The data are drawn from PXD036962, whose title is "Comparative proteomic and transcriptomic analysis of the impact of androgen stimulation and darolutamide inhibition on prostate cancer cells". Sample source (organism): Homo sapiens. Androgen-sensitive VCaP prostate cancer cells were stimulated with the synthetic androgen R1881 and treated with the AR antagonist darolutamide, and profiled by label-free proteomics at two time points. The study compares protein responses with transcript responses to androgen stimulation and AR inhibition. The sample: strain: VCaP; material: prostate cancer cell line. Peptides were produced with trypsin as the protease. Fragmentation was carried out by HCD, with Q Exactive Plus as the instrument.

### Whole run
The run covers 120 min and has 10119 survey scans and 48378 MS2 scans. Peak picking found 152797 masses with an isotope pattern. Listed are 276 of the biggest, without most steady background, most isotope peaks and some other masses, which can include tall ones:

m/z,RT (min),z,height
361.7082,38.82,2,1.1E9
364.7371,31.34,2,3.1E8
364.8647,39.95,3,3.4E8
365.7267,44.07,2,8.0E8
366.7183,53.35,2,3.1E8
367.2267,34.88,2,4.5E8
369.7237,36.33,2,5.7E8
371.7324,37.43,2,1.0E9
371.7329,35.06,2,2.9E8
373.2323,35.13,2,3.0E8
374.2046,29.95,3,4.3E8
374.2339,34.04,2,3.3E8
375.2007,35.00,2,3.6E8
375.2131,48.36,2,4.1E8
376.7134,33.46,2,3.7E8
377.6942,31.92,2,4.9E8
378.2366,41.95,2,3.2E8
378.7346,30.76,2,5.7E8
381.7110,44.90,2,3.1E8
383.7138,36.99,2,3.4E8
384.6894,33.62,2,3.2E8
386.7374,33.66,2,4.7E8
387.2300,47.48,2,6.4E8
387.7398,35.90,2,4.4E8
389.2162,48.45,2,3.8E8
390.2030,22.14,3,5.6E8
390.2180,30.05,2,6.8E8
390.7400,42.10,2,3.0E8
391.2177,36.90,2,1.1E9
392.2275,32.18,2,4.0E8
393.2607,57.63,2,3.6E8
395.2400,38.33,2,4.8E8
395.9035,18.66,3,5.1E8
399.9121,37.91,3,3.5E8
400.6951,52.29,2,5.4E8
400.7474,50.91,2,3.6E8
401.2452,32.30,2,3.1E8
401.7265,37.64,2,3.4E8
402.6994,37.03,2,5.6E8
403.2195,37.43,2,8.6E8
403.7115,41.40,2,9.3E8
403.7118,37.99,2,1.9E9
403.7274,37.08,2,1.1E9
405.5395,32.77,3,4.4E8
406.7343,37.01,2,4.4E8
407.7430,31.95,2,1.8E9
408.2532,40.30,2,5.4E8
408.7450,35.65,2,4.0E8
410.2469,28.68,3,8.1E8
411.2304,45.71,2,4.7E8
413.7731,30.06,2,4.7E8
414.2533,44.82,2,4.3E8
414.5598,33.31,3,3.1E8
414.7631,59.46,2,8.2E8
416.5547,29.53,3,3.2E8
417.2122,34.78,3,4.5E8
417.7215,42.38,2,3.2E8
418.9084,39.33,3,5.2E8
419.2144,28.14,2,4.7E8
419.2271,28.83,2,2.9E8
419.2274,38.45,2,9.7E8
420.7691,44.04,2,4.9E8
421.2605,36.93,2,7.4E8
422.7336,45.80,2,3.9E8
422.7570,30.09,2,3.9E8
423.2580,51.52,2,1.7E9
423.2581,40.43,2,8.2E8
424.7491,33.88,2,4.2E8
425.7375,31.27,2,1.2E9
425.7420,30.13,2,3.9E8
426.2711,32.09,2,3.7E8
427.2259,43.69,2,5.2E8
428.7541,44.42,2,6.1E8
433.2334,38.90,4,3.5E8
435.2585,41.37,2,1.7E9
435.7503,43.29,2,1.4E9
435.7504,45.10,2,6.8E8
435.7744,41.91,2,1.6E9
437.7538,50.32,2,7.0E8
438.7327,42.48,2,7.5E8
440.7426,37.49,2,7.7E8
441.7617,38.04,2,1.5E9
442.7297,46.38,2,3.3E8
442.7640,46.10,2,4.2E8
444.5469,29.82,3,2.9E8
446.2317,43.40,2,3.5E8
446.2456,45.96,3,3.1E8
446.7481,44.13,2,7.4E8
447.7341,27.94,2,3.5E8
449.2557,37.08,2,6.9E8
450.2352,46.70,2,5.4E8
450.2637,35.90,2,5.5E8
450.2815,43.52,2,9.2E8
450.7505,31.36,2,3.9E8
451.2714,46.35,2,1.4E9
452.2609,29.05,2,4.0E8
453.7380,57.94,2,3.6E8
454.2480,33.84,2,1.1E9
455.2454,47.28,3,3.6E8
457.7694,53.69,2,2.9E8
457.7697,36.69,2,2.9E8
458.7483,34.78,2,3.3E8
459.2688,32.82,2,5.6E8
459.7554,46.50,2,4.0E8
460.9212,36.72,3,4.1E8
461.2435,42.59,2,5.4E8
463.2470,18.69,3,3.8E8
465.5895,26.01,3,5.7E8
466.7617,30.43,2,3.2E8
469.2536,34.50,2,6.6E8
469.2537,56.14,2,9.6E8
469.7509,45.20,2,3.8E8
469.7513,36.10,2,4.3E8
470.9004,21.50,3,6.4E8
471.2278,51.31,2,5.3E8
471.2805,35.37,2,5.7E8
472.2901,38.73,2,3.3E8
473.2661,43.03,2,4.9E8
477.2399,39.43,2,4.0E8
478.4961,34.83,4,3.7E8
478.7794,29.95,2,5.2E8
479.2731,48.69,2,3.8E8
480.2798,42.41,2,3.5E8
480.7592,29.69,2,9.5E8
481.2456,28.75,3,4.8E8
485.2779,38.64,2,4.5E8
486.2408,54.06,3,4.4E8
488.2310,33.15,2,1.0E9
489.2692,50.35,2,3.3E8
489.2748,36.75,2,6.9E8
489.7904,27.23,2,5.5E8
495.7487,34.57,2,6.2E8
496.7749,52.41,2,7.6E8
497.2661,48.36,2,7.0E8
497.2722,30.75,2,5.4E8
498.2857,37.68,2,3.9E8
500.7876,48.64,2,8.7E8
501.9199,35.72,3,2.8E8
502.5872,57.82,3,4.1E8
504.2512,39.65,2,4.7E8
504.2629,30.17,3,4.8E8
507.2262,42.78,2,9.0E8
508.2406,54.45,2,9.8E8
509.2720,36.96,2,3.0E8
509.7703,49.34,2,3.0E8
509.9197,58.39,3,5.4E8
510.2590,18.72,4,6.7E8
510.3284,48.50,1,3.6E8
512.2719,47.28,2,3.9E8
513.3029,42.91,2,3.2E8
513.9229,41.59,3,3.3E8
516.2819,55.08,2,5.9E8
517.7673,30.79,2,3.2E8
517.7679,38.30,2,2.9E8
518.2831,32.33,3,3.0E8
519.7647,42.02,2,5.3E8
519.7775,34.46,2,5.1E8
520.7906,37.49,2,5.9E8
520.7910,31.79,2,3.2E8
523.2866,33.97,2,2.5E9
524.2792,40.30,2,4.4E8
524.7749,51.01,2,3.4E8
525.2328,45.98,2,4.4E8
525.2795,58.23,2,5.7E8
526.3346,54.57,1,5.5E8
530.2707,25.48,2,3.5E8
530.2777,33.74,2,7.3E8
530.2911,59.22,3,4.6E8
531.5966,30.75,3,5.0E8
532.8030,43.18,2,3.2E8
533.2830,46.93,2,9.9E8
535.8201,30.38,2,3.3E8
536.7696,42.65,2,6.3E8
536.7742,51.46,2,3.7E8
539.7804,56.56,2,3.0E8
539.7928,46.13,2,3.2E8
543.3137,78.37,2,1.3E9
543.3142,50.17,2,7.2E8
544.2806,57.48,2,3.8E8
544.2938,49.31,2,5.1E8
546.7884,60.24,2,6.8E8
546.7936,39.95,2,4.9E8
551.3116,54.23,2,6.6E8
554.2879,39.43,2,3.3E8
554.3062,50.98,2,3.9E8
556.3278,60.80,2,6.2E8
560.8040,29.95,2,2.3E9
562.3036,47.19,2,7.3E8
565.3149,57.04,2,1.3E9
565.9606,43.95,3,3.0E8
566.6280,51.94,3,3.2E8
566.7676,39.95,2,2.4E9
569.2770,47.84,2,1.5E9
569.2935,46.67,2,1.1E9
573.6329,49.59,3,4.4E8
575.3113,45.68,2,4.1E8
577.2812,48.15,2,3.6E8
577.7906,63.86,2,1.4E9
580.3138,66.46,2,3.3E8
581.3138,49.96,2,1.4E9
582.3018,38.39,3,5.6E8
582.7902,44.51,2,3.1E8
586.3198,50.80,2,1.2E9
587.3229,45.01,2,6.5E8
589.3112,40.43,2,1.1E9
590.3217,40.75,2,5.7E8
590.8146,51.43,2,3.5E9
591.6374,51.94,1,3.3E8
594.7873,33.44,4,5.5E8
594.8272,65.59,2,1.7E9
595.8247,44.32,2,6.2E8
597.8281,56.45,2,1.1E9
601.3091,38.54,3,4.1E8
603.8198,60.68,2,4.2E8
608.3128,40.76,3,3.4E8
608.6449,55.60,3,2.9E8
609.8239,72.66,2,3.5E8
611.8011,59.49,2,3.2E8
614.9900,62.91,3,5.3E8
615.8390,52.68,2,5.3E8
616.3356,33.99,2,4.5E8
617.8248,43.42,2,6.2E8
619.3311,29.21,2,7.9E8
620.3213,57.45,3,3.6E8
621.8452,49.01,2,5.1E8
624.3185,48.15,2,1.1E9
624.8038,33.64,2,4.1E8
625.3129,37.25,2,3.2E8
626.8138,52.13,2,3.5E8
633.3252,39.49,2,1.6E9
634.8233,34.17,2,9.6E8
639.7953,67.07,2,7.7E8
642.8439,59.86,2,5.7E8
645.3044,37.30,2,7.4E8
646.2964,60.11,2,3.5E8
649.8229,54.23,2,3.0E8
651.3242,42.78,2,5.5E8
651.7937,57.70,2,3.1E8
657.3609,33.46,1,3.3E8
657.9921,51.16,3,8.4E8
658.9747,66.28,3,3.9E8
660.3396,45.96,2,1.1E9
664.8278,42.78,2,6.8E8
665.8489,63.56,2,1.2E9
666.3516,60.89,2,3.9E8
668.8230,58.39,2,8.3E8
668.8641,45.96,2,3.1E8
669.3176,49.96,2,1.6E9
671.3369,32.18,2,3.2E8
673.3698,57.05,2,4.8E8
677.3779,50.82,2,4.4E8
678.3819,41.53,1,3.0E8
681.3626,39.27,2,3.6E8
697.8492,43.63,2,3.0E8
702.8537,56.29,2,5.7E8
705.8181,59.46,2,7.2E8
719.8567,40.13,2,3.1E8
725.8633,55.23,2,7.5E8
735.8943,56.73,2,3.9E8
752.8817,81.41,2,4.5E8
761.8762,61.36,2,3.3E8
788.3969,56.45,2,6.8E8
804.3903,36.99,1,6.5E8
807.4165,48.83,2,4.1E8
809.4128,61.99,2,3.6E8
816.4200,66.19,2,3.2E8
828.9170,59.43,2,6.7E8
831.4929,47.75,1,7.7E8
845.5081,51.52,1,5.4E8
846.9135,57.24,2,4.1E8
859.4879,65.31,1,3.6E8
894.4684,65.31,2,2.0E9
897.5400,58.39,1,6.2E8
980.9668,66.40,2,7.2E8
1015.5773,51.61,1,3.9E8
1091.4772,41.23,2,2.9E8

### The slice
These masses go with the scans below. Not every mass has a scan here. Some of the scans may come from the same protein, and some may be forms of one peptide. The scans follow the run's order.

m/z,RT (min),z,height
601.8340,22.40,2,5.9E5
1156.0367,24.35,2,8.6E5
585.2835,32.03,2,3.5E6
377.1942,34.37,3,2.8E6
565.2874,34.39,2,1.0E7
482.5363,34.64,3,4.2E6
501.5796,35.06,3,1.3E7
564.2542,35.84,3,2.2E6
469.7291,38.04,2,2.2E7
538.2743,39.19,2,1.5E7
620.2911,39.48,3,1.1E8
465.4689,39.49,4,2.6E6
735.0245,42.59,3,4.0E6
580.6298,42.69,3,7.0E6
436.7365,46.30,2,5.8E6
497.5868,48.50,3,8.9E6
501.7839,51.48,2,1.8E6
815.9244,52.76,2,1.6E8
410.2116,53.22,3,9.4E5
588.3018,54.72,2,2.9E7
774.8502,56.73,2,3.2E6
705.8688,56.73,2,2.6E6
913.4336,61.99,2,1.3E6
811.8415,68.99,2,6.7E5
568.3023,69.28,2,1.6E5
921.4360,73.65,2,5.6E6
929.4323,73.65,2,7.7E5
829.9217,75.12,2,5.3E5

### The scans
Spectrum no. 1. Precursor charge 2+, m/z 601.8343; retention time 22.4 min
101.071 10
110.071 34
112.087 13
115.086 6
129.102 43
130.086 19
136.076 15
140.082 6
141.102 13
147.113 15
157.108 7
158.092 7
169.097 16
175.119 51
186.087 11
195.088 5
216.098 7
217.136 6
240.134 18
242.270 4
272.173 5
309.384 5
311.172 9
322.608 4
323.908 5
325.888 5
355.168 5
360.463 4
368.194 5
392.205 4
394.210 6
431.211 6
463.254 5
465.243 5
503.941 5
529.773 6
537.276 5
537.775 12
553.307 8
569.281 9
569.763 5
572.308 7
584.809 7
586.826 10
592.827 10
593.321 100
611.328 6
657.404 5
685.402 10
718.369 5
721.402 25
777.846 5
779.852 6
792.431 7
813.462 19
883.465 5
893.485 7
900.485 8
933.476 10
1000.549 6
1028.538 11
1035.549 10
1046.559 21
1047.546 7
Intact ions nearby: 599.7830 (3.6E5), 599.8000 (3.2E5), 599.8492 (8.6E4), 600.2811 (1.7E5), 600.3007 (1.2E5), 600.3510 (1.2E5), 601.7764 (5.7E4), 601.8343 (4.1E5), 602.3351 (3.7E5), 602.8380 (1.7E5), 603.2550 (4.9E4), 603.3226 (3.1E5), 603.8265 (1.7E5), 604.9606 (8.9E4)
Proposed peptide: RLQSSLQSQR
Confidence: very strong, 99%
Other candidates: none
Labelled peaks: 101.071 [imm Q], 112.087 [imm R-NH3], 157.108 [y1-H2O], 158.092 [y1-NH3], 175.119 [y1], 394.210 [y7-H2O^2], 572.308 [b5], 592.827 [parent-H2O^2], 593.321 [parent-NH3^2], 657.404 [a6], 685.402 [b6], 813.462 [b7], 883.465 [b8-NH3], 900.485 [b8], 933.476 [y8], 1000.549 [a9], 1028.538 [b9], 1046.559 [y9]

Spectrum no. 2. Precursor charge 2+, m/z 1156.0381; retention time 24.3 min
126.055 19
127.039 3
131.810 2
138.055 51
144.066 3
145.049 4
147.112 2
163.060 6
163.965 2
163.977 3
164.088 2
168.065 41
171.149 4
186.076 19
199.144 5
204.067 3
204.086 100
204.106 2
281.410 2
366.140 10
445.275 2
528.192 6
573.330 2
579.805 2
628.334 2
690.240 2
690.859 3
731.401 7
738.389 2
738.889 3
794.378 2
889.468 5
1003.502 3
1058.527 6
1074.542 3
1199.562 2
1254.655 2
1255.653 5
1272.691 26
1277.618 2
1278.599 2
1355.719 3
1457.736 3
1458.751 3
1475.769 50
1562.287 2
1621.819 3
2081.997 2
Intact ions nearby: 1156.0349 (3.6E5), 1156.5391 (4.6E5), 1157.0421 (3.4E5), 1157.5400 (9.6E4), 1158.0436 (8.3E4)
Proposed peptide: VVAN(+1038.38)GTGTQGQLK
Confidence: strong, 90%
Other candidates: none
Labelled peaks: 138.055 [ox HexNAc fragment], 144.066 [ox HexNAc fragment], 147.112 [y1], 168.065 [ox HexNAc-2H2O], 171.149 [a2], 186.076 [ox HexNAc-H2O], 199.144 [b2], 204.086 [ox HexNAc], 366.140 [ox HexHexNAc], 445.275 [y4], 528.192 [ox Hex2HexNAc], 573.330 [y5], 731.401 [y7], 738.389 [Y1^2], 738.889 [Y1^2 13C], 889.468 [y9], 1003.502 [y10], 1074.542 [y11], 1272.691 [Y0], 1475.769 [Y1], 1621.819 [Y1+Fuc]

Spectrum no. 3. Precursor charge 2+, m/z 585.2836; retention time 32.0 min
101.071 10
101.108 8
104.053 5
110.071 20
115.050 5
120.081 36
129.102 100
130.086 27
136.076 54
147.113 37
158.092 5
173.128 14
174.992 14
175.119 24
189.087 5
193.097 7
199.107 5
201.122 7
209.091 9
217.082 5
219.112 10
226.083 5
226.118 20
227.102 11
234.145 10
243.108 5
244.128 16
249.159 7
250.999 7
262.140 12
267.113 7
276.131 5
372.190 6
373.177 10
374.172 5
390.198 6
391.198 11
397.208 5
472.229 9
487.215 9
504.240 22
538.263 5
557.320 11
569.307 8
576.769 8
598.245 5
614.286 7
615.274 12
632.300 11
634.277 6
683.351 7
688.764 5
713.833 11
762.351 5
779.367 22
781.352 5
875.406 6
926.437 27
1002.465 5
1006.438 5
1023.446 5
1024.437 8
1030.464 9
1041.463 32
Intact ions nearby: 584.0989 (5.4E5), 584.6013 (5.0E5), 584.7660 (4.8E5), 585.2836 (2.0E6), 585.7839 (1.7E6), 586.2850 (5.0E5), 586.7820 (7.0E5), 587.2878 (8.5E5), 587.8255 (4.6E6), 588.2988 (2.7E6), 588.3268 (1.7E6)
Proposed peptide: KDFFQNQDK
Confidence: very strong, 99%
Other candidates: none
Labelled peaks: 101.071 [imm Q], 101.108 [a1], 120.081 [imm F], 129.102 [y1-H2O], 130.086 [y1-NH3], 147.113 [y1], 226.118 [b2-H2O], 227.102 [b2-NH3], 243.108 [QN internal], 244.128 [b2], 262.140 [y2], 372.190 [y3-H2O], 374.172 [b3-NH3], 390.198 [y3], 391.198 [b3], 487.215 [y4-NH3], 504.240 [y4], 538.263 [b4], 576.769 [parent-NH3^2], 614.286 [y5-H2O], 615.274 [y5-NH3], 632.300 [y5], 762.351 [b6-H2O], 779.367 [y6], 926.437 [y7], 1023.446 [b8], 1024.437 [y8-NH3], 1041.463 [y8]

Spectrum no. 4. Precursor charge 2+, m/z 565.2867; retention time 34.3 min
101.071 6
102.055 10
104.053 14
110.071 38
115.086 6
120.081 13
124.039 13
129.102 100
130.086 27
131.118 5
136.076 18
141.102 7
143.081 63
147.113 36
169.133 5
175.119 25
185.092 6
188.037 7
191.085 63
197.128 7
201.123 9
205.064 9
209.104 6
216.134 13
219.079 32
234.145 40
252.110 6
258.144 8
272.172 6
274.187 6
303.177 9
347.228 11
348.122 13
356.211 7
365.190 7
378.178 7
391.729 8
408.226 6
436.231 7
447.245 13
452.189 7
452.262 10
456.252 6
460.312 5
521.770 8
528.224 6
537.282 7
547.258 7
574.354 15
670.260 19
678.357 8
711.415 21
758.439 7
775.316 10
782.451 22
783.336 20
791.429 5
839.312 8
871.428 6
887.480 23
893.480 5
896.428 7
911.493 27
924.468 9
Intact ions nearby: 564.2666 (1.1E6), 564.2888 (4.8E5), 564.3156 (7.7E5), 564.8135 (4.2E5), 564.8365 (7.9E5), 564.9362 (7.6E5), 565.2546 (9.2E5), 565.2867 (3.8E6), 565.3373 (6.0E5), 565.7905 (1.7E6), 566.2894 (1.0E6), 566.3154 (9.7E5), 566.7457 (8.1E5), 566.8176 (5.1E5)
Proposed peptide: SMEAHNILSK
Confidence: very strong, 99%
Other candidates: none
Labelled peaks: 102.055 [imm E], 104.053 [imm M], 110.071 [imm H], 129.102 [y1-H2O], 130.086 [y1-NH3], 147.113 [y1], 191.085 [a2], 201.123 [LS internal], 209.104 [AH internal], 216.134 [y2-H2O], 219.079 [b2], 234.145 [y2], 252.110 [HN internal], 347.228 [y3], 348.122 [b3], 356.211 [y6^2], 365.190 [HNI internal], 391.729 [y7^2], 436.231 [AHNI internal], 447.245 [y8-H2O^2], 452.189 [EAHN internal], 456.252 [y8^2], 460.312 [y4], 521.770 [y9^2], 574.354 [y5], 670.260 [b6], 711.415 [y6], 782.451 [y7], 893.480 [y8-H2O], 896.428 [b8], 911.493 [y8]

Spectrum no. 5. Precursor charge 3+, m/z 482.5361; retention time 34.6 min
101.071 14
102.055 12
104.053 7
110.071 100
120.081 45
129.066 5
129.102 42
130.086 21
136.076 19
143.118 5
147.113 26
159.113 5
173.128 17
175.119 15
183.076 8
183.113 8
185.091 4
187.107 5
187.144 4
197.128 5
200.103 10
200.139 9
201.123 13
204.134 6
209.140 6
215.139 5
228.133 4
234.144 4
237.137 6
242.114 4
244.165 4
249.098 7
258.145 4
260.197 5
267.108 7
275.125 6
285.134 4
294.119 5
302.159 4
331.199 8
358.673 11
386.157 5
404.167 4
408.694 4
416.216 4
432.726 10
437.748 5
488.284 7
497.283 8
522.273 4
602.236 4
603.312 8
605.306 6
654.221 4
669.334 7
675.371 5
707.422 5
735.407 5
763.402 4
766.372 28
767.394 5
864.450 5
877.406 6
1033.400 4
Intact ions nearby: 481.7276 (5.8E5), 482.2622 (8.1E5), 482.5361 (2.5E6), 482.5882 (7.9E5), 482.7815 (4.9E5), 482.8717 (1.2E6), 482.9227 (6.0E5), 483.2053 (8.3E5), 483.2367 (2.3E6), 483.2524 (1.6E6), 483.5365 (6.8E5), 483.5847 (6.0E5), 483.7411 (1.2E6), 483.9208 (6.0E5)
Proposed peptide: no confident match

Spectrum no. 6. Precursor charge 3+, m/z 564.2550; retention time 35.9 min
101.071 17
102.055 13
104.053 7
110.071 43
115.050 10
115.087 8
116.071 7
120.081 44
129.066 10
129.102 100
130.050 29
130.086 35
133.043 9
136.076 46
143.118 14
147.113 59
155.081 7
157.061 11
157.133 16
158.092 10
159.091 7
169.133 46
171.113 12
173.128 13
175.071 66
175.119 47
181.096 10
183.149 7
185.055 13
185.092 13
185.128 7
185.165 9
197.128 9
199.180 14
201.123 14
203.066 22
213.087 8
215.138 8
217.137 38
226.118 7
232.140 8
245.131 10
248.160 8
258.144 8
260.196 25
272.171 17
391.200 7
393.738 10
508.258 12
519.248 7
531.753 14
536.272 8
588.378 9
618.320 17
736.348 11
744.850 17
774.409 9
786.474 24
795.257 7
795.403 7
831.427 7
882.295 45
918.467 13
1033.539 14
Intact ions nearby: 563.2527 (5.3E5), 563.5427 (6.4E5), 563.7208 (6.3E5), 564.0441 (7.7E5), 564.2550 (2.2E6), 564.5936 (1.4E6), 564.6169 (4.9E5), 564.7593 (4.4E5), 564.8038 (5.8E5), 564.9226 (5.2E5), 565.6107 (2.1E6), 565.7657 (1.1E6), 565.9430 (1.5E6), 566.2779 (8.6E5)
Proposed peptide: DSGTC(+57.02)HSC(+57.02)PTNTILK
Confidence: strong, 90%
Other candidates: none
Labelled peaks: 110.071 [imm H], 129.102 [y1-H2O], 130.086 [y1-NH3], 133.043 [imm C(cam)], 147.113 [y1], 175.071 [a2], 185.055 [b2-H2O], 203.066 [b2], 260.196 [y2], 393.738 [y7^2], 588.378 [y5], 744.850 [y13^2], 786.474 [y7], 1033.539 [y9]

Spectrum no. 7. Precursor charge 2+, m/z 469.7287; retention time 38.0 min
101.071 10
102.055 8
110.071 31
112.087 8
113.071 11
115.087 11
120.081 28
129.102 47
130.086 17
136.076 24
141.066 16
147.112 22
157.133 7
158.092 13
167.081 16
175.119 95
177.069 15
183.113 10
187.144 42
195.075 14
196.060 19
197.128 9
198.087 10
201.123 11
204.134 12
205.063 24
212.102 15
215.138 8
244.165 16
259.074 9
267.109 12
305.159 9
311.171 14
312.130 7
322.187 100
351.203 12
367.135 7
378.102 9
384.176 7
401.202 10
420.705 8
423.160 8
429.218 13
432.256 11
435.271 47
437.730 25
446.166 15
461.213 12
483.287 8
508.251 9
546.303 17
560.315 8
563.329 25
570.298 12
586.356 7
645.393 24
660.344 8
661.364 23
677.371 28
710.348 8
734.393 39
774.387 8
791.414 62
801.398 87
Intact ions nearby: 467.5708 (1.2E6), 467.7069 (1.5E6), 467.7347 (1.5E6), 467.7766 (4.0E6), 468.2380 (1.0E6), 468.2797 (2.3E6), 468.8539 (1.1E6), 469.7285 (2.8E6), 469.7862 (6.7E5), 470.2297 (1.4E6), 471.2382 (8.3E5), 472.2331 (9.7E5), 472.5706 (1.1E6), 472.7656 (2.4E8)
Proposed peptide: M(+15.99)GGNQLFR
Confidence: very strong, 99%
Other candidates: none
Labelled peaks: 101.071 [imm Q], 112.087 [imm R-NH3], 120.081 [imm F], 141.066 [b2-CH4SO], 158.092 [y1-NH3], 175.119 [y1], 177.069 [a2], 198.087 [b3-CH4SO], 205.063 [b2], 305.159 [y2-NH3], 312.130 [b4-CH4SO], 322.187 [y2], 435.271 [y3], 437.730 [parent-CH4SO^2], 461.213 [parent-NH3^2], 546.303 [y4-NH3], 563.329 [y4], 660.344 [y5-NH3], 677.371 [y5], 734.393 [y6], 774.387 [y7-NH3], 791.414 [y7]

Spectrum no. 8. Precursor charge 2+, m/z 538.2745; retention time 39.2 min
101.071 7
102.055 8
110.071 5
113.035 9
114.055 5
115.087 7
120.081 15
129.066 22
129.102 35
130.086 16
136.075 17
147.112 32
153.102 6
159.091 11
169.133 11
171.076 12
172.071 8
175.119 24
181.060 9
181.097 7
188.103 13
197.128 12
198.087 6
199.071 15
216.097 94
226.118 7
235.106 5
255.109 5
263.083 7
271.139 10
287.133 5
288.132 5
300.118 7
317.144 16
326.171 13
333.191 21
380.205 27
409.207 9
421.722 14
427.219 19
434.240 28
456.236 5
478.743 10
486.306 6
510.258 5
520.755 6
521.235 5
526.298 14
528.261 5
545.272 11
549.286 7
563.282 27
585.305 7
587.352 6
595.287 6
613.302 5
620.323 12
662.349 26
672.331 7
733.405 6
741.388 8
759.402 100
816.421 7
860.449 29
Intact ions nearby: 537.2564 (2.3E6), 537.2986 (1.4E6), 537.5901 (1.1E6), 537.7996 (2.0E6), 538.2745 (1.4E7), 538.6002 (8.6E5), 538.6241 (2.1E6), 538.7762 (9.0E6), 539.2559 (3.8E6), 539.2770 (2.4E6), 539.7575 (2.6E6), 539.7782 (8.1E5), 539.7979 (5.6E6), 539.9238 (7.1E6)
Proposed peptide: TNTPVETWK
Confidence: very strong, 99%
Other candidates: none
Labelled peaks: 102.055 [imm E], 129.102 [y1-H2O], 130.086 [y1-NH3], 147.112 [y1], 159.091 [imm W], 169.133 [PV-CO internal], 188.103 [a2], 197.128 [PV internal], 198.087 [b2-H2O], 199.071 [b2-NH3], 216.097 [b2], 288.132 [TW internal], 300.118 [b3-NH3], 317.144 [b3], 326.171 [PVE internal], 333.191 [y2], 380.205 [y6^2], 421.722 [y7-H2O^2], 427.219 [TPVE internal], 434.240 [y3], 478.743 [y8-H2O^2], 545.272 [y4-H2O], 563.282 [y4], 662.349 [y5], 741.388 [y6-H2O], 759.402 [y6], 860.449 [y7]

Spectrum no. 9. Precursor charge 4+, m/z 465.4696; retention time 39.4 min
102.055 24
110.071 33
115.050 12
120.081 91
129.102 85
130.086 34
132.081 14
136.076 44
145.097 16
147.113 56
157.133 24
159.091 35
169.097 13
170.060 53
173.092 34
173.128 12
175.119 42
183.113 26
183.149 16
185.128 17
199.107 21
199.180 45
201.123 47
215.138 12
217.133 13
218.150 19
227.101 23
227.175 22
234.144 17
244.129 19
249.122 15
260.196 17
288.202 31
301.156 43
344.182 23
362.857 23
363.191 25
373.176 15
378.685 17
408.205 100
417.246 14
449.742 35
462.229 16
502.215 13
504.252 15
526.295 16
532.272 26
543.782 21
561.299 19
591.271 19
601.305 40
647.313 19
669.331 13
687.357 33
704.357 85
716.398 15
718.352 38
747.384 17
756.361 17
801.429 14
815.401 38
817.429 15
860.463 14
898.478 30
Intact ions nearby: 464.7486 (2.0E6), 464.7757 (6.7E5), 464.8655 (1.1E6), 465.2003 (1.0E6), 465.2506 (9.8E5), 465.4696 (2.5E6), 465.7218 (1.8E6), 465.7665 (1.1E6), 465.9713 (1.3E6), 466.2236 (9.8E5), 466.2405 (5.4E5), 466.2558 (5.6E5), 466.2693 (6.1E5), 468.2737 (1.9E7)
Proposed peptide: KDEESGGGSNPFQHLEK
Confidence: strong, 90%
Other candidates: none
Labelled peaks: 102.055 [imm E], 110.071 [imm H], 120.081 [imm F], 129.102 [y1-H2O], 130.086 [y1-NH3], 147.113 [y1], 227.101 [b2-NH3], 244.129 [b2], 373.176 [b3], 449.742 [y7^2], 502.215 [b4], 526.295 [y4], 801.429 [y6], 898.478 [y7]

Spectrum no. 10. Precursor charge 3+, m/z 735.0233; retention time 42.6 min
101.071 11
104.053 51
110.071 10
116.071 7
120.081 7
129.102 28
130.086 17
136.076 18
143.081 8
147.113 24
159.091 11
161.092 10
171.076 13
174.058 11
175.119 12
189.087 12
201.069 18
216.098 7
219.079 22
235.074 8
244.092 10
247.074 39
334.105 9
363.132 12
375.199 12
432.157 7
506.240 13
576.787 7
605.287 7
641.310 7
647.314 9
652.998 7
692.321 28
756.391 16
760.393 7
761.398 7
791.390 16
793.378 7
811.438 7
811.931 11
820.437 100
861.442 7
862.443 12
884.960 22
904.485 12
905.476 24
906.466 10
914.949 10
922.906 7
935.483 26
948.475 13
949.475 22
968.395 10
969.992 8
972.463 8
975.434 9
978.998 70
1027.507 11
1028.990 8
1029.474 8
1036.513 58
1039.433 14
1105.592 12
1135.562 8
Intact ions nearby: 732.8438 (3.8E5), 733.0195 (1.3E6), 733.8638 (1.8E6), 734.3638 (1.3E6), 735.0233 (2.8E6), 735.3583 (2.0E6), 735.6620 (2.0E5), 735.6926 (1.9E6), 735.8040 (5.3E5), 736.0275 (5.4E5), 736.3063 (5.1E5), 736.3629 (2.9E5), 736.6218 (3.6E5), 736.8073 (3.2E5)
Proposed peptide: MDSTEPAYSEK(+42.05)RYDEIVK
Confidence: very weak, 35%
Other candidates: none
Labelled peaks: 104.053 [imm M], 129.102 [y1-H2O], 130.086 [y1-NH3], 136.076 [imm Y], 147.113 [y1], 161.092 [ST-CO internal], 171.076 [ST-H2O internal], 189.087 [ST internal], 219.079 [a2], 247.074 [b2], 334.105 [b3], 652.998 [y16^3], 811.438 [y13-H2O^2], 811.931 [y13-NH3^2], 820.437 [y13^2], 884.960 [y14^2], 904.485 [y7-H2O], 905.476 [y7-NH3], 922.906 [b15^2], 935.483 [y15^2], 969.992 [y16-H2O^2], 978.998 [y16^2], 1027.507 [y17-H2O^2], 1036.513 [y17^2]

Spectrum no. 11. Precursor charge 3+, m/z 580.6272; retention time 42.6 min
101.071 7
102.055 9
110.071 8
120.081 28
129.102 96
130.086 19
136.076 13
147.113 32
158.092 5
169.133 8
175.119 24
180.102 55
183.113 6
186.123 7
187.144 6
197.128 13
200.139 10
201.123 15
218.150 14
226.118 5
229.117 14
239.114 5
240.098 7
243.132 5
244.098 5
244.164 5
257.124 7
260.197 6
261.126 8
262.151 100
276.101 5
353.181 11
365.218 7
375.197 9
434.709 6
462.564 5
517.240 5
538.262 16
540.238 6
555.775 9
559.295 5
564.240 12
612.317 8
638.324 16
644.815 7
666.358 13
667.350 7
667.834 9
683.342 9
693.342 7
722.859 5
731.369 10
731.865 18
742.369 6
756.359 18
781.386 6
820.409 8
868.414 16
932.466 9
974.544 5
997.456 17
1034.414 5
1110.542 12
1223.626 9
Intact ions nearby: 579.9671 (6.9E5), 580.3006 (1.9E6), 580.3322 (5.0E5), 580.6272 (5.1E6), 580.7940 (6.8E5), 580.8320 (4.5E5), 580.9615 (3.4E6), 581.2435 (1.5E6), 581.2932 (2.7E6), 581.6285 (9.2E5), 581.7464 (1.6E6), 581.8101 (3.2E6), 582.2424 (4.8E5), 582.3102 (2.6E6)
Proposed peptide: LM(+15.99)QQLLESDKYAER
Confidence: very strong, 99%
Other candidates: none
Labelled peaks: 101.071 [imm Q], 102.055 [imm E], 136.076 [imm Y], 158.092 [y1-NH3], 175.119 [y1], 197.128 [b2-CH4SO], 261.126 [b2], 375.197 [y3], 434.709 [y7^2], 517.240 [b4], 538.262 [y4], 555.775 [y9^2], 559.295 [parent-CH4SO^3], 612.317 [y10^2], 666.358 [y5], 667.834 [y11-NH3^2], 683.342 [b11^2], 731.369 [y12-H2O^2], 731.865 [y12-NH3^2], 781.386 [y6], 868.414 [y7], 997.456 [y8], 1110.542 [y9], 1223.626 [y10]

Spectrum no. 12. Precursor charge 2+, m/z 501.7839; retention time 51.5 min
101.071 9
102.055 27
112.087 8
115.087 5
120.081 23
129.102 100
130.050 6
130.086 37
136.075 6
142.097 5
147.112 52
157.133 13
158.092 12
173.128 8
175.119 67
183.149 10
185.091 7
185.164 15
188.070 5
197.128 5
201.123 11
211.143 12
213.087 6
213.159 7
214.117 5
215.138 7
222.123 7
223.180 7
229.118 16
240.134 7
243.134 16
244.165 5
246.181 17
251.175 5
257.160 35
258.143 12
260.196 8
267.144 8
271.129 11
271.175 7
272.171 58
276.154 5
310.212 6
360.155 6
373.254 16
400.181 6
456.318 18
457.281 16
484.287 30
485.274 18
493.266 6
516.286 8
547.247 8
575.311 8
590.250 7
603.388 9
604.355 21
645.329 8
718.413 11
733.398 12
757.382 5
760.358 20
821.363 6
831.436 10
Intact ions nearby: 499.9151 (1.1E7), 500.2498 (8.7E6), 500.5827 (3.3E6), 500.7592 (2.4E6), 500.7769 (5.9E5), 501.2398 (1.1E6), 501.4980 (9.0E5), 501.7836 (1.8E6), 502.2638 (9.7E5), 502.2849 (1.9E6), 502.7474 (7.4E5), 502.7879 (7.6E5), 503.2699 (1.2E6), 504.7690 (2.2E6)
Proposed peptide: (+27.99)-KQDFPLVK
Confidence: weak, 55%
Other candidates: K(+27.99)QDFPLVK - very weak, 5%
The peaks do not settle the modification site.
Labelled peaks for the first candidate: 101.071 [imm Q], 120.081 [imm F], 129.102 [a1], 130.086 [y1-NH3], 147.112 [y1], 246.181 [y2], 257.160 [a2], 267.144 [b2-H2O], 310.212 [PLV internal], 360.155 [DFP internal], 400.181 [b3], 456.318 [y4], 457.281 [FPLV internal], 493.266 [parent-NH3^2], 547.247 [b4], 603.388 [y5], 718.413 [y6], 757.382 [b6]

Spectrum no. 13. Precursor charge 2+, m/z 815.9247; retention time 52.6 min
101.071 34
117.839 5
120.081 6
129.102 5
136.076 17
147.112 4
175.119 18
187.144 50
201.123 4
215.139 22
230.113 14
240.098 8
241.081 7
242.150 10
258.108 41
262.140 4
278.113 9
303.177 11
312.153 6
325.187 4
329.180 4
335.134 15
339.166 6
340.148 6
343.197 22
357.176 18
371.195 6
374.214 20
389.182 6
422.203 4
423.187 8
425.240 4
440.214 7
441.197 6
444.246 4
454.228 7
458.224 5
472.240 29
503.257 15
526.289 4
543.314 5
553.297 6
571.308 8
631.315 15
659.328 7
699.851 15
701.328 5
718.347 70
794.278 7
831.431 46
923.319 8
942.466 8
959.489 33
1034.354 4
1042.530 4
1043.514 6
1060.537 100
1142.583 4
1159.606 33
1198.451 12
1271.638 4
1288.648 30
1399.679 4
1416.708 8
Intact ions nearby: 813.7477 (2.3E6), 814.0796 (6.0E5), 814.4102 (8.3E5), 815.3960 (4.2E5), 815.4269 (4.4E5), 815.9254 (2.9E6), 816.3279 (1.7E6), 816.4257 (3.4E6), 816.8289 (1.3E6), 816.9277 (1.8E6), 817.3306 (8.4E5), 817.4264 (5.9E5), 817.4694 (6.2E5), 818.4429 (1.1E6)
Proposed peptide: TLQEVTQLSQEAQR
Confidence: very strong, 99%
Other candidates: none
Labelled peaks: 101.071 [imm Q], 175.119 [y1], 187.144 [a2], 201.123 [VT internal], 215.139 [b2], 230.113 [TQ internal], 240.098 [QE-H2O internal], 242.150 [LQ internal], 258.108 [QE internal], 303.177 [y2], 325.187 [b3-H2O], 329.180 [VTQ internal], 339.166 [QEV-H2O internal], 343.197 [b3], 357.176 [QEV internal], 374.214 [y3], 444.246 [a4], 454.228 [b4-H2O], 458.224 [QEVT internal], 472.240 [b4], 503.257 [y4], 543.314 [a5], 553.297 [b5-H2O], 571.308 [b5], 631.315 [y5], 699.851 [y12-H2O^2], 718.347 [y6], 831.431 [y7], 942.466 [y8-NH3], 959.489 [y8], 1042.530 [y9-H2O], 1043.514 [y9-NH3], 1060.537 [y9], 1142.583 [y10-NH3], 1159.606 [y10], 1288.648 [y11], 1399.679 [y12-NH3], 1416.708 [y12]

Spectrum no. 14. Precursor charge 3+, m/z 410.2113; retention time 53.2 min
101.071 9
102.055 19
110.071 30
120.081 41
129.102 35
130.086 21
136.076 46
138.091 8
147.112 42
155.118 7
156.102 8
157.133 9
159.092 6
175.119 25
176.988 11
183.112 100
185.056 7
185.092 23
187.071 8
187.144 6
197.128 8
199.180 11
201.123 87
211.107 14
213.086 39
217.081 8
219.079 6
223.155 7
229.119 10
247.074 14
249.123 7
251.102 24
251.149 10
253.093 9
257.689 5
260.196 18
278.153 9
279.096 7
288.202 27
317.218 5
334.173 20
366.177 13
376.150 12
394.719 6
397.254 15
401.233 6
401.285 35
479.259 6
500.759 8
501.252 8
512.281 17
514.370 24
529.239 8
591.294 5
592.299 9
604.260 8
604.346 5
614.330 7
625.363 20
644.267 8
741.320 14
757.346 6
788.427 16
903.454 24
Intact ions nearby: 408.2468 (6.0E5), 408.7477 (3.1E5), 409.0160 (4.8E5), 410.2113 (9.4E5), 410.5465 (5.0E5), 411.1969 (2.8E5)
Proposed peptide: EVPDYLDHIK
Confidence: very strong, 99%
Other candidates: none
Labelled peaks: 102.055 [a1], 110.071 [imm H], 129.102 [y1-H2O], 130.086 [y1-NH3], 136.076 [imm Y], 147.112 [y1], 201.123 [a2], 211.107 [b2-H2O], 229.119 [b2], 260.196 [y2], 334.173 [y8^3], 366.177 [LDH internal], 376.150 [PDY internal], 394.719 [y6^2], 397.254 [y3], 479.259 [LDHI internal], 500.759 [y8^2], 512.281 [y4], 529.239 [YLDH internal], 604.260 [b5], 625.363 [y5], 741.320 [PDYLDH internal], 788.427 [y6], 903.454 [y7]

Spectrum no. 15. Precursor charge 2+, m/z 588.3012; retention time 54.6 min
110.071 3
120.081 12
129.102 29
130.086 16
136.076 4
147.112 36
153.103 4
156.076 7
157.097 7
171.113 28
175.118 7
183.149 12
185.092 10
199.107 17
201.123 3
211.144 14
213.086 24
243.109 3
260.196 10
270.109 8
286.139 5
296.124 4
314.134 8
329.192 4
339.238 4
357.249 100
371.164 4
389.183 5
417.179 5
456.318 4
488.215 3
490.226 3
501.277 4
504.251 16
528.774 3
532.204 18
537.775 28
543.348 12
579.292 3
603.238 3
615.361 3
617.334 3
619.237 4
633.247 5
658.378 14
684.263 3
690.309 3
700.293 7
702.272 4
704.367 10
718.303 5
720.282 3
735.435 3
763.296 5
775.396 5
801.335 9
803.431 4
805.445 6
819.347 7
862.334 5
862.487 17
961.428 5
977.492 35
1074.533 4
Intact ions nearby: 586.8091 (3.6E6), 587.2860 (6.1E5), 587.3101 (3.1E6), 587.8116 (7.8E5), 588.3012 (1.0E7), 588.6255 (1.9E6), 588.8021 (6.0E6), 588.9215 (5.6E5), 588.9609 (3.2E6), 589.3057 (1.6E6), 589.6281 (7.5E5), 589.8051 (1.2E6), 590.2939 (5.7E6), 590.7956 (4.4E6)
Proposed peptide: TPDGFDSVPLK
Confidence: very strong, 99%
Other candidates: none
Labelled peaks: 120.081 [imm F], 129.102 [y1-H2O], 130.086 [y1-NH3], 147.112 [y1], 171.113 [a2], 183.149 [PL-CO internal], 185.092 [PD-CO internal], 199.107 [b2], 211.144 [PL internal], 213.086 [PD internal], 260.196 [y2], 270.109 [PDG internal], 286.139 [a3], 296.124 [b3-H2O], 314.134 [b3], 339.238 [y3-H2O], 357.249 [y3], 417.179 [PDGF internal], 456.318 [y4], 528.774 [y10-H2O^2], 532.204 [PDGFD internal], 537.775 [y10^2], 543.348 [y5], 579.292 [parent-H2O^2], 619.237 [PDGFDS internal], 633.247 [b6], 658.378 [y6], 702.272 [b7-H2O], 720.282 [b7], 801.335 [b8-H2O], 805.445 [y7], 819.347 [b8], 977.492 [y9]

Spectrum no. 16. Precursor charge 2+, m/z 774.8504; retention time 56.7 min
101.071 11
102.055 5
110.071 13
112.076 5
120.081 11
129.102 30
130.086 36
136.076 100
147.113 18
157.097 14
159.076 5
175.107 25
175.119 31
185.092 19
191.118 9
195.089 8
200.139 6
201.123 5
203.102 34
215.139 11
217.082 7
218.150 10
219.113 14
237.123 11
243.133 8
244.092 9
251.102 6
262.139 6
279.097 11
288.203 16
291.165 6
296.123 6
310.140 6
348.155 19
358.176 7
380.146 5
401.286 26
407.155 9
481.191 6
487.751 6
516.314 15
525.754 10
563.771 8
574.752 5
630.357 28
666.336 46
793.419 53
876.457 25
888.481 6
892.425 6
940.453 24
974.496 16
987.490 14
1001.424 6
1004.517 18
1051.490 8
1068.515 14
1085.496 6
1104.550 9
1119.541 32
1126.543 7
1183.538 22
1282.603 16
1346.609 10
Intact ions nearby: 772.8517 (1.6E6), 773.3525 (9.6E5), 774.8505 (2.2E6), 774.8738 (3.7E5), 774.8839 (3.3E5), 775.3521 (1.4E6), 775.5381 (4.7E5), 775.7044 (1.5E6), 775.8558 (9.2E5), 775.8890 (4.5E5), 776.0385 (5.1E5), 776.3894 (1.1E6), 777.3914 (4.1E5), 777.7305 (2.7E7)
Proposed peptide: TTYDQM(+15.99)YNDLLR
Confidence: very strong, 99%
Other candidates: none
Labelled peaks: 101.071 [imm Q], 136.076 [imm Y], 175.107 [a2], 175.119 [y1], 185.092 [b2-H2O], 203.102 [b2], 244.092 [DQ internal], 251.102 [YD-CO internal], 279.097 [YD internal], 288.203 [y2], 348.155 [b3-H2O], 380.146 [TYD internal], 401.286 [y3], 407.155 [YDQ internal], 481.191 [b4], 516.314 [y4], 525.754 [y8-H2O^2], 630.357 [y5], 793.419 [y6], 876.457 [y7-CH4SO], 940.453 [y7], 1004.517 [y8-CH4SO], 1051.490 [y8-NH3], 1068.515 [y8], 1119.541 [y9-CH4SO], 1183.538 [y9], 1282.603 [y10-CH4SO], 1346.609 [y10]

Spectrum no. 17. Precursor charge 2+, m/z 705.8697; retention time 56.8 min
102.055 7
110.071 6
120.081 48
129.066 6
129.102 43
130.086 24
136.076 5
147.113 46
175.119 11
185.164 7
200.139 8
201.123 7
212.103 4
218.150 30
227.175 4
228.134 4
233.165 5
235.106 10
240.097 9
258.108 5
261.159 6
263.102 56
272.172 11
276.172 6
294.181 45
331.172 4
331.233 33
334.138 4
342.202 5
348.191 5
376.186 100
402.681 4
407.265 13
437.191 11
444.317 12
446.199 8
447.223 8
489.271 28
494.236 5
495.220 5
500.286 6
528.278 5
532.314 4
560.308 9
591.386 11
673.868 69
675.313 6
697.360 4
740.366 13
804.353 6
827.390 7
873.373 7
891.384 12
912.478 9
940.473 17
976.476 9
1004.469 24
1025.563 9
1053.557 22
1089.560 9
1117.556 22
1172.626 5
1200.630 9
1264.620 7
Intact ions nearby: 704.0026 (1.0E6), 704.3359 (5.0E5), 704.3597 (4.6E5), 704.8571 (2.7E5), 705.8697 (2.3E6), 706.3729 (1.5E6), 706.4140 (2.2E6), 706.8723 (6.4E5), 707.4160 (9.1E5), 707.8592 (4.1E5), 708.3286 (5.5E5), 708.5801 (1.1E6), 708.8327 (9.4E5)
Proposed peptide: REEIM(+15.99)ESILFK
Confidence: very strong, 99%
Other candidates: none
Labelled peaks: 102.055 [imm E], 120.081 [imm F], 129.102 [y1-H2O], 130.086 [y1-NH3], 147.113 [y1], 276.172 [y2-H2O], 294.181 [y2], 402.681 [b6^2], 407.265 [y3], 437.191 [b7-H2O^2], 446.199 [b7^2], 500.286 [a4], 528.278 [b4], 673.868 [parent-CH4SO^2], 675.313 [b5], 697.360 [parent-NH3^2], 804.353 [b6], 827.390 [b7-CH4SO], 873.373 [b7-H2O], 891.384 [b7], 940.473 [b8-CH4SO], 976.476 [a8], 1004.469 [b8], 1053.557 [b9-CH4SO], 1089.560 [a9], 1117.556 [b9], 1200.630 [b10-CH4SO], 1264.620 [b10]

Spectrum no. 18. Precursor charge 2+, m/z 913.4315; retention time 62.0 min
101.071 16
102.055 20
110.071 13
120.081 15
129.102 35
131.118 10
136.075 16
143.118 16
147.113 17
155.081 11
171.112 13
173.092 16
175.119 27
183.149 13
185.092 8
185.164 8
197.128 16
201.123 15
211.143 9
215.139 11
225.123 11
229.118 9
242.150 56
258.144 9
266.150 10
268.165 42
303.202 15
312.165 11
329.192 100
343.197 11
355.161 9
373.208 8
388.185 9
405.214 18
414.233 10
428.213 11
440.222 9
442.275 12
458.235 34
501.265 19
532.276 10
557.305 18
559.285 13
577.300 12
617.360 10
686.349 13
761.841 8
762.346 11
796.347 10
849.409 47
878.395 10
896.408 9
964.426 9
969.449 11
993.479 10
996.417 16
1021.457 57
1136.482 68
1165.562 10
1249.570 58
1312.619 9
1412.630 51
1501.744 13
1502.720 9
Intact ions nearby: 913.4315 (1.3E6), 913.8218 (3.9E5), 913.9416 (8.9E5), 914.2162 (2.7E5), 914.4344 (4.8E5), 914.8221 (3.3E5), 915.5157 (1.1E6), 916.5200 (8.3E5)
Proposed peptide: ATLQYLN(+0.98)GDYEVEPGR
Confidence: very strong, 99%
Other candidates: none
Labelled peaks: 101.071 [imm Q], 102.055 [imm E], 136.075 [imm Y], 155.081 [b2-H2O], 173.092 [b2], 175.119 [y1], 197.128 [TL-H2O internal], 201.123 [LN(+0.98)-CO internal], 215.139 [TL internal], 229.118 [LN(+0.98) internal], 242.150 [LQ internal], 268.165 [b3-H2O], 312.165 [y3-NH3], 329.192 [y3], 343.197 [TLQ internal], 405.214 [LQY internal], 414.233 [b4], 440.222 [y4-H2O], 458.235 [y4], 557.305 [y5], 559.285 [b5-H2O], 577.300 [b5], 686.349 [y6], 761.841 [y13-H2O^2], 762.346 [y13-H2O^2 13C], 849.409 [y7], 964.426 [y8], 1021.457 [y9], 1136.482 [y10], 1249.570 [y11], 1412.630 [y12]

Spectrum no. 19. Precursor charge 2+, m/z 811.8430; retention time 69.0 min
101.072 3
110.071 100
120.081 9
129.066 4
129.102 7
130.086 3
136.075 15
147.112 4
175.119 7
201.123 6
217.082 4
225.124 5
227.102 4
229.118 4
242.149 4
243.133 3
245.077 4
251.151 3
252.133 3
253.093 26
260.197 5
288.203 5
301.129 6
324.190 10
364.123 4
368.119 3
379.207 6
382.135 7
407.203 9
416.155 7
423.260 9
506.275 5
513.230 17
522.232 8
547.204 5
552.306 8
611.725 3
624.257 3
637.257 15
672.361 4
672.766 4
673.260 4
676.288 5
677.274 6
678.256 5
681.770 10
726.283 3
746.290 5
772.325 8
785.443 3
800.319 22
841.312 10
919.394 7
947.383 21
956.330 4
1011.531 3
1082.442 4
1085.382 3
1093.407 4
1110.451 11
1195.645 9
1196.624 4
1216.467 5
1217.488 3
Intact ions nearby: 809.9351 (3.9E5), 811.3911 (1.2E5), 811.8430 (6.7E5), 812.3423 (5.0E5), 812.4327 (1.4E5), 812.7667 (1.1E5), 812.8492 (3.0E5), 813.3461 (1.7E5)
Proposed peptide: (+27.99)-QLHDDYFYHDEL
Confidence: strong, 90%
Other candidates: none
Labelled peaks: 101.072 [imm Q], 110.071 [imm H], 120.081 [imm F], 129.066 [a1], 136.075 [imm Y], 217.082 [DE-CO internal], 242.149 [a2], 243.133 [y2-H2O], 245.077 [DE internal], 251.151 [LH internal], 252.133 [b2-H2O], 253.093 [HD internal], 301.129 [YH internal], 364.123 [HDE-H2O internal], 368.119 [HDD internal], 379.207 [a3], 382.135 [HDE internal], 407.203 [b3], 416.155 [YHD internal], 513.230 [y4], 522.232 [b4], 624.257 [b9^2], 637.257 [b5], 672.766 [b10-H2O^2], 673.260 [b10-NH3^2], 676.288 [y5], 677.274 [y10^2], 681.770 [b10^2], 746.290 [b11^2], 772.325 [a6], 800.319 [b6], 919.394 [a7], 947.383 [b7], 1110.451 [b8], 1216.467 [y9]

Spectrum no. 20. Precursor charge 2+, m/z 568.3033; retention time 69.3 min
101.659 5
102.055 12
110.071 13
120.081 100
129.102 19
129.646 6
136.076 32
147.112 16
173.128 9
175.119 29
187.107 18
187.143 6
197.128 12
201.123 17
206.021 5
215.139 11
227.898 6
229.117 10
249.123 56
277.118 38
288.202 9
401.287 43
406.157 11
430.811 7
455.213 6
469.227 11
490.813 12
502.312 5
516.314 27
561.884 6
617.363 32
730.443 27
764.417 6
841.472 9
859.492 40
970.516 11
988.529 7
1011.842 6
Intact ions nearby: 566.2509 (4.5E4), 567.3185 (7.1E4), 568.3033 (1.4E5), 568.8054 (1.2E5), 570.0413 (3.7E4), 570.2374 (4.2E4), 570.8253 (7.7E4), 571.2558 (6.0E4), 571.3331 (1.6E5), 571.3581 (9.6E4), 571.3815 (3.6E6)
Proposed peptide: FEELTN(+0.98)LIR
Confidence: very strong, 99%
Other candidates: none
Labelled peaks: 102.055 [imm E], 120.081 [imm F], 175.119 [y1], 187.143 [LT-CO internal], 197.128 [LT-H2O internal], 201.123 [N(+0.98)L-CO internal], 215.139 [LT internal], 229.117 [N(+0.98)L internal], 249.123 [a2], 277.118 [b2], 288.202 [y2], 401.287 [y3], 406.157 [b3], 516.314 [y4], 617.363 [y5], 730.443 [y6], 841.472 [y7-H2O], 859.492 [y7], 970.516 [y8-H2O], 988.529 [y8]

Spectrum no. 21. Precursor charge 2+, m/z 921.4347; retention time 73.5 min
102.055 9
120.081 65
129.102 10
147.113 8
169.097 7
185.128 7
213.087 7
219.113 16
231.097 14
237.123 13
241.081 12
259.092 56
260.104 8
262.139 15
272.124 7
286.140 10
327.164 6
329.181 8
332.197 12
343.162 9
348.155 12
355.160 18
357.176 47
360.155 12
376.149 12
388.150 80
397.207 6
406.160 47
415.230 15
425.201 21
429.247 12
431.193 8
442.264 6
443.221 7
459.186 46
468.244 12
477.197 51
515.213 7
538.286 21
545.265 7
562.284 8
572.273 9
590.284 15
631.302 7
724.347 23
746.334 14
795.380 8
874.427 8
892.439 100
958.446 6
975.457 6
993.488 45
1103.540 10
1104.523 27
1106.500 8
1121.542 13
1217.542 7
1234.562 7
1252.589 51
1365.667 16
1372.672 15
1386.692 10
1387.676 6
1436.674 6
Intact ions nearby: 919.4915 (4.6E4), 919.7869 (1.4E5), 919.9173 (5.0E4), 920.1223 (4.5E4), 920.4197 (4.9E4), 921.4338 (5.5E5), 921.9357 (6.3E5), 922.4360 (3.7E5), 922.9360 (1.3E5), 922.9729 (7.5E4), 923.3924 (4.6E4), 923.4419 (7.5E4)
Proposed peptide: EEFAIMQTPAGELYDK
Confidence: very strong, 99%
Other candidates: none
Labelled peaks: 102.055 [a1], 120.081 [imm F], 129.102 [y1-H2O], 147.113 [y1], 169.097 [PA internal], 185.128 [AI internal], 219.113 [FA internal], 231.097 [a2], 241.081 [b2-H2O], 259.092 [b2], 260.104 [MQ internal], 262.139 [y2], 327.164 [QTP internal], 332.197 [FAI internal], 348.155 [EFA internal], 355.160 [PAGE internal], 388.150 [b3-H2O], 406.160 [b3], 425.201 [y3], 459.186 [b4-H2O], 468.244 [PAGEL internal], 477.197 [b4], 538.286 [y4], 562.284 [a5], 572.273 [b5-H2O], 590.284 [b5], 724.347 [y6], 795.380 [y7], 874.427 [y8-H2O], 892.439 [y8], 993.488 [y9], 1103.540 [y10-H2O], 1104.523 [y10-NH3], 1121.542 [y10], 1252.589 [y11], 1365.667 [y12]

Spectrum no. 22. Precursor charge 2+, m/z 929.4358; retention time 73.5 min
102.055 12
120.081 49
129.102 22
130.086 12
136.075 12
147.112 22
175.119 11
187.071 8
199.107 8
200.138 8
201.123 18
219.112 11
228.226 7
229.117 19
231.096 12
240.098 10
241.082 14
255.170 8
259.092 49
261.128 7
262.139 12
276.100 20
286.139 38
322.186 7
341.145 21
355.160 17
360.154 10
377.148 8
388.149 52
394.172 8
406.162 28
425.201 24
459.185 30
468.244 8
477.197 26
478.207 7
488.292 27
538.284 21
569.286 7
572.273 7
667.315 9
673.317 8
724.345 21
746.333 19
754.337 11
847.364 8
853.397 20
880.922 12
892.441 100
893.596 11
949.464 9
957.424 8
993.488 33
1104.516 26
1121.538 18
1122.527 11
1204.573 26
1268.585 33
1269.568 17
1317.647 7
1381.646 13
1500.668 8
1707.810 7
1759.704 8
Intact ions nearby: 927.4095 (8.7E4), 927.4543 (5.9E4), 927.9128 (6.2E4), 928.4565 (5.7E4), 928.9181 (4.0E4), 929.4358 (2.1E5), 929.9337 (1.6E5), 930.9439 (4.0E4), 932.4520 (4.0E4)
Compared with scan 21, this peptide measures about 16.00 Da heavier. The peaks in common include that scan's y1, y2, y3, y4, y6, y8, y9 and y10. Shifted by that mass: scan 21's y11 to 1268.585, y12 to 1381.646.
Proposed peptide: EEFAIM(+15.99)QTPAGELYDK
Confidence: very strong, 99%
Other candidates: none
Labelled peaks: 102.055 [a1], 120.081 [imm F], 129.102 [y1-H2O], 130.086 [y1-NH3], 136.075 [imm Y], 147.112 [y1], 187.071 [GE internal], 199.107 [TP internal], 219.112 [FA internal], 231.096 [a2], 241.082 [b2-H2O], 259.092 [b2], 261.128 [IM(+15.99) internal], 262.139 [y2], 276.100 [M(+15.99)Q internal], 355.160 [PAGE internal], 377.148 [M(+15.99)QT internal], 388.149 [b3-H2O], 406.162 [b3], 425.201 [y3], 459.185 [b4-H2O], 468.244 [PAGEL internal], 477.197 [b4], 538.284 [y4], 572.273 [b5-H2O], 673.317 [b6-CH4SO], 724.345 [y6], 847.364 [b7-H2O], 892.441 [y8], 993.488 [y9], 1104.516 [y10-NH3], 1121.538 [y10], 1268.585 [y11], 1381.646 [y12]

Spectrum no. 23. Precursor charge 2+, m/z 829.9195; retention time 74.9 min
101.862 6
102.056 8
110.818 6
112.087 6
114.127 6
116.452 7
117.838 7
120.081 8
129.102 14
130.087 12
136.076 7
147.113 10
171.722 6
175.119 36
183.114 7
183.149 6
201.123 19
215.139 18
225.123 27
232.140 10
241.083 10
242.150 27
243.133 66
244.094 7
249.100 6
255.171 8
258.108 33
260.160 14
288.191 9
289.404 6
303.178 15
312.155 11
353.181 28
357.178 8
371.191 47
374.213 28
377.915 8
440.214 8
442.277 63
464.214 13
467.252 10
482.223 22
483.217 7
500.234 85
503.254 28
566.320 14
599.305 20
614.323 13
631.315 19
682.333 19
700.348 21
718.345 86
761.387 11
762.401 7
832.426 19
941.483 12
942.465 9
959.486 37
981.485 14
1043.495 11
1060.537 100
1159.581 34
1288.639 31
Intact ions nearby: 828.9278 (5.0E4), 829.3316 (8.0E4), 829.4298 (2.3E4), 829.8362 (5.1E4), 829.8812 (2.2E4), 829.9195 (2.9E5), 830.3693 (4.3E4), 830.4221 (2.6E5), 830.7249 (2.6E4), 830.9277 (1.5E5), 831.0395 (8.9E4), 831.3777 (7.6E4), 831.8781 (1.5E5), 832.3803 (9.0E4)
Against scan 13, this peptide measures about 27.99 Da heavier. Recurring here: that scan's y2, y3, y4, y5, y6, y8, y9 and y11. Moved by the same mass: scan 13's b2 to 243.133, b3 to 371.191, b4 to 500.234, b5 to 599.305.
Proposed peptide: (+27.99)-TLQEVTQLSQEAQR
Confidence: strong, 85%
Other candidates: none
Labelled peaks: 102.056 [a1], 112.087 [imm R-NH3], 175.119 [y1], 183.114 [VT-H2O internal], 201.123 [VT internal], 215.139 [a2], 225.123 [b2-H2O], 242.150 [LQ internal], 243.133 [b2], 258.108 [QE internal], 303.178 [y2], 353.181 [b3-H2O], 357.178 [QEV internal], 371.191 [b3], 374.213 [y3], 482.223 [b4-H2O], 500.234 [b4], 503.254 [y4], 599.305 [b5], 631.315 [y5], 682.333 [b6-H2O], 700.348 [b6], 718.345 [y6], 941.483 [b8], 942.465 [y8-NH3], 959.486 [y8], 1043.495 [y9-NH3], 1060.537 [y9], 1288.639 [y11]

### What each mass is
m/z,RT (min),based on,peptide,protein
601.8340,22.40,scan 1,RLQSSLQSQR,BRD1
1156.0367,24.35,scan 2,VVAN(+1038.38)GTGTQGQLK,GUSB
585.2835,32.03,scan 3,KDFFQNQDK,ENGASE
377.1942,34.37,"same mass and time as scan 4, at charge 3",SMEAHNILSK,SSU72
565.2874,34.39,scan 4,SMEAHNILSK,SSU72
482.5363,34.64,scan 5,no label,-
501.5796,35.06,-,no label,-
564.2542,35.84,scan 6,DSGTC(+57.02)HSC(+57.02)PTNTILK,ELAPOR1
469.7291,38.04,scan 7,M(+15.99)GGNQLFR,GALNT7
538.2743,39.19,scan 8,TNTPVETWK,ELAPOR1
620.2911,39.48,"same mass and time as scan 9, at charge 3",KDEESGGGSNPFQHLEK,COPG1
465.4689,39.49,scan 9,KDEESGGGSNPFQHLEK,COPG1
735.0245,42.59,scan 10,MDSTEPAYSEK(+42.05)RYDEIVK (only a guess),"EEF1A2, if the peptide is right"
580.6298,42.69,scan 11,LM(+15.99)QQLLESDKYAER,GCN1
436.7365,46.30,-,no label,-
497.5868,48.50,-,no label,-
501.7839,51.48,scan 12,(+27.99)-KQDFPLVK (uncertain),"ATP6V1E1, if the peptide is right"
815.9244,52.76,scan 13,TLQEVTQLSQEAQR,HADHA
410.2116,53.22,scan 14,EVPDYLDHIK,BRD1 (or a close relative)
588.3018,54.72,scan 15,TPDGFDSVPLK,ELAPOR1
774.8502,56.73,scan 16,TTYDQM(+15.99)YNDLLR,SSU72
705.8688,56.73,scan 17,REEIM(+15.99)ESILFK,ATXN2
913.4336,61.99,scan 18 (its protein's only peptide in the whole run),ATLQYLN(+0.98)GDYEVEPGR,ADCY6 (rests on one peptide)
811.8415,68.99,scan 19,(+27.99)-QLHDDYFYHDEL,RCN2
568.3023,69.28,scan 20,FEELTN(+0.98)LIR,EIF3CL (or a close relative)
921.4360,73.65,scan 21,EEFAIMQTPAGELYDK,GCN1
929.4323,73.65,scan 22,EEFAIM(+15.99)QTPAGELYDK,GCN1
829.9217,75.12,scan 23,(+27.99)-TLQEVTQLSQEAQR,HADHA

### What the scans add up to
- Scans 1 and 14: 2 peptides of Bromodomain-containing protein 1 (BRD1, O95696). These scans cover residues 495-504 and 595-604 of its 1058 residues. 1 of the peptides could also come from a close relative.
- Scans 4 and 16: 2 peptides of RNA polymerase II subunit A C-terminal domain phosphatase SSU72 (SSU72, Q9NP77). These scans cover residues 19-28 and 59-70 of its 194 residues.
- Scans 6, 8 and 15: 3 peptides of Endosome/lysosome-associated apoptosis and autophagy regulator 1 (ELAPOR1, Q6UXG2). These scans cover residues 521-529, 614-628 and 993-1003 of its 1013 residues.
- Scans 11, 21 and 22: 2 peptides of Stalled ribosome sensor GCN1 (GCN1, Q92616). These scans cover residues 761-776 and 1381-1394 of its 2671 residues.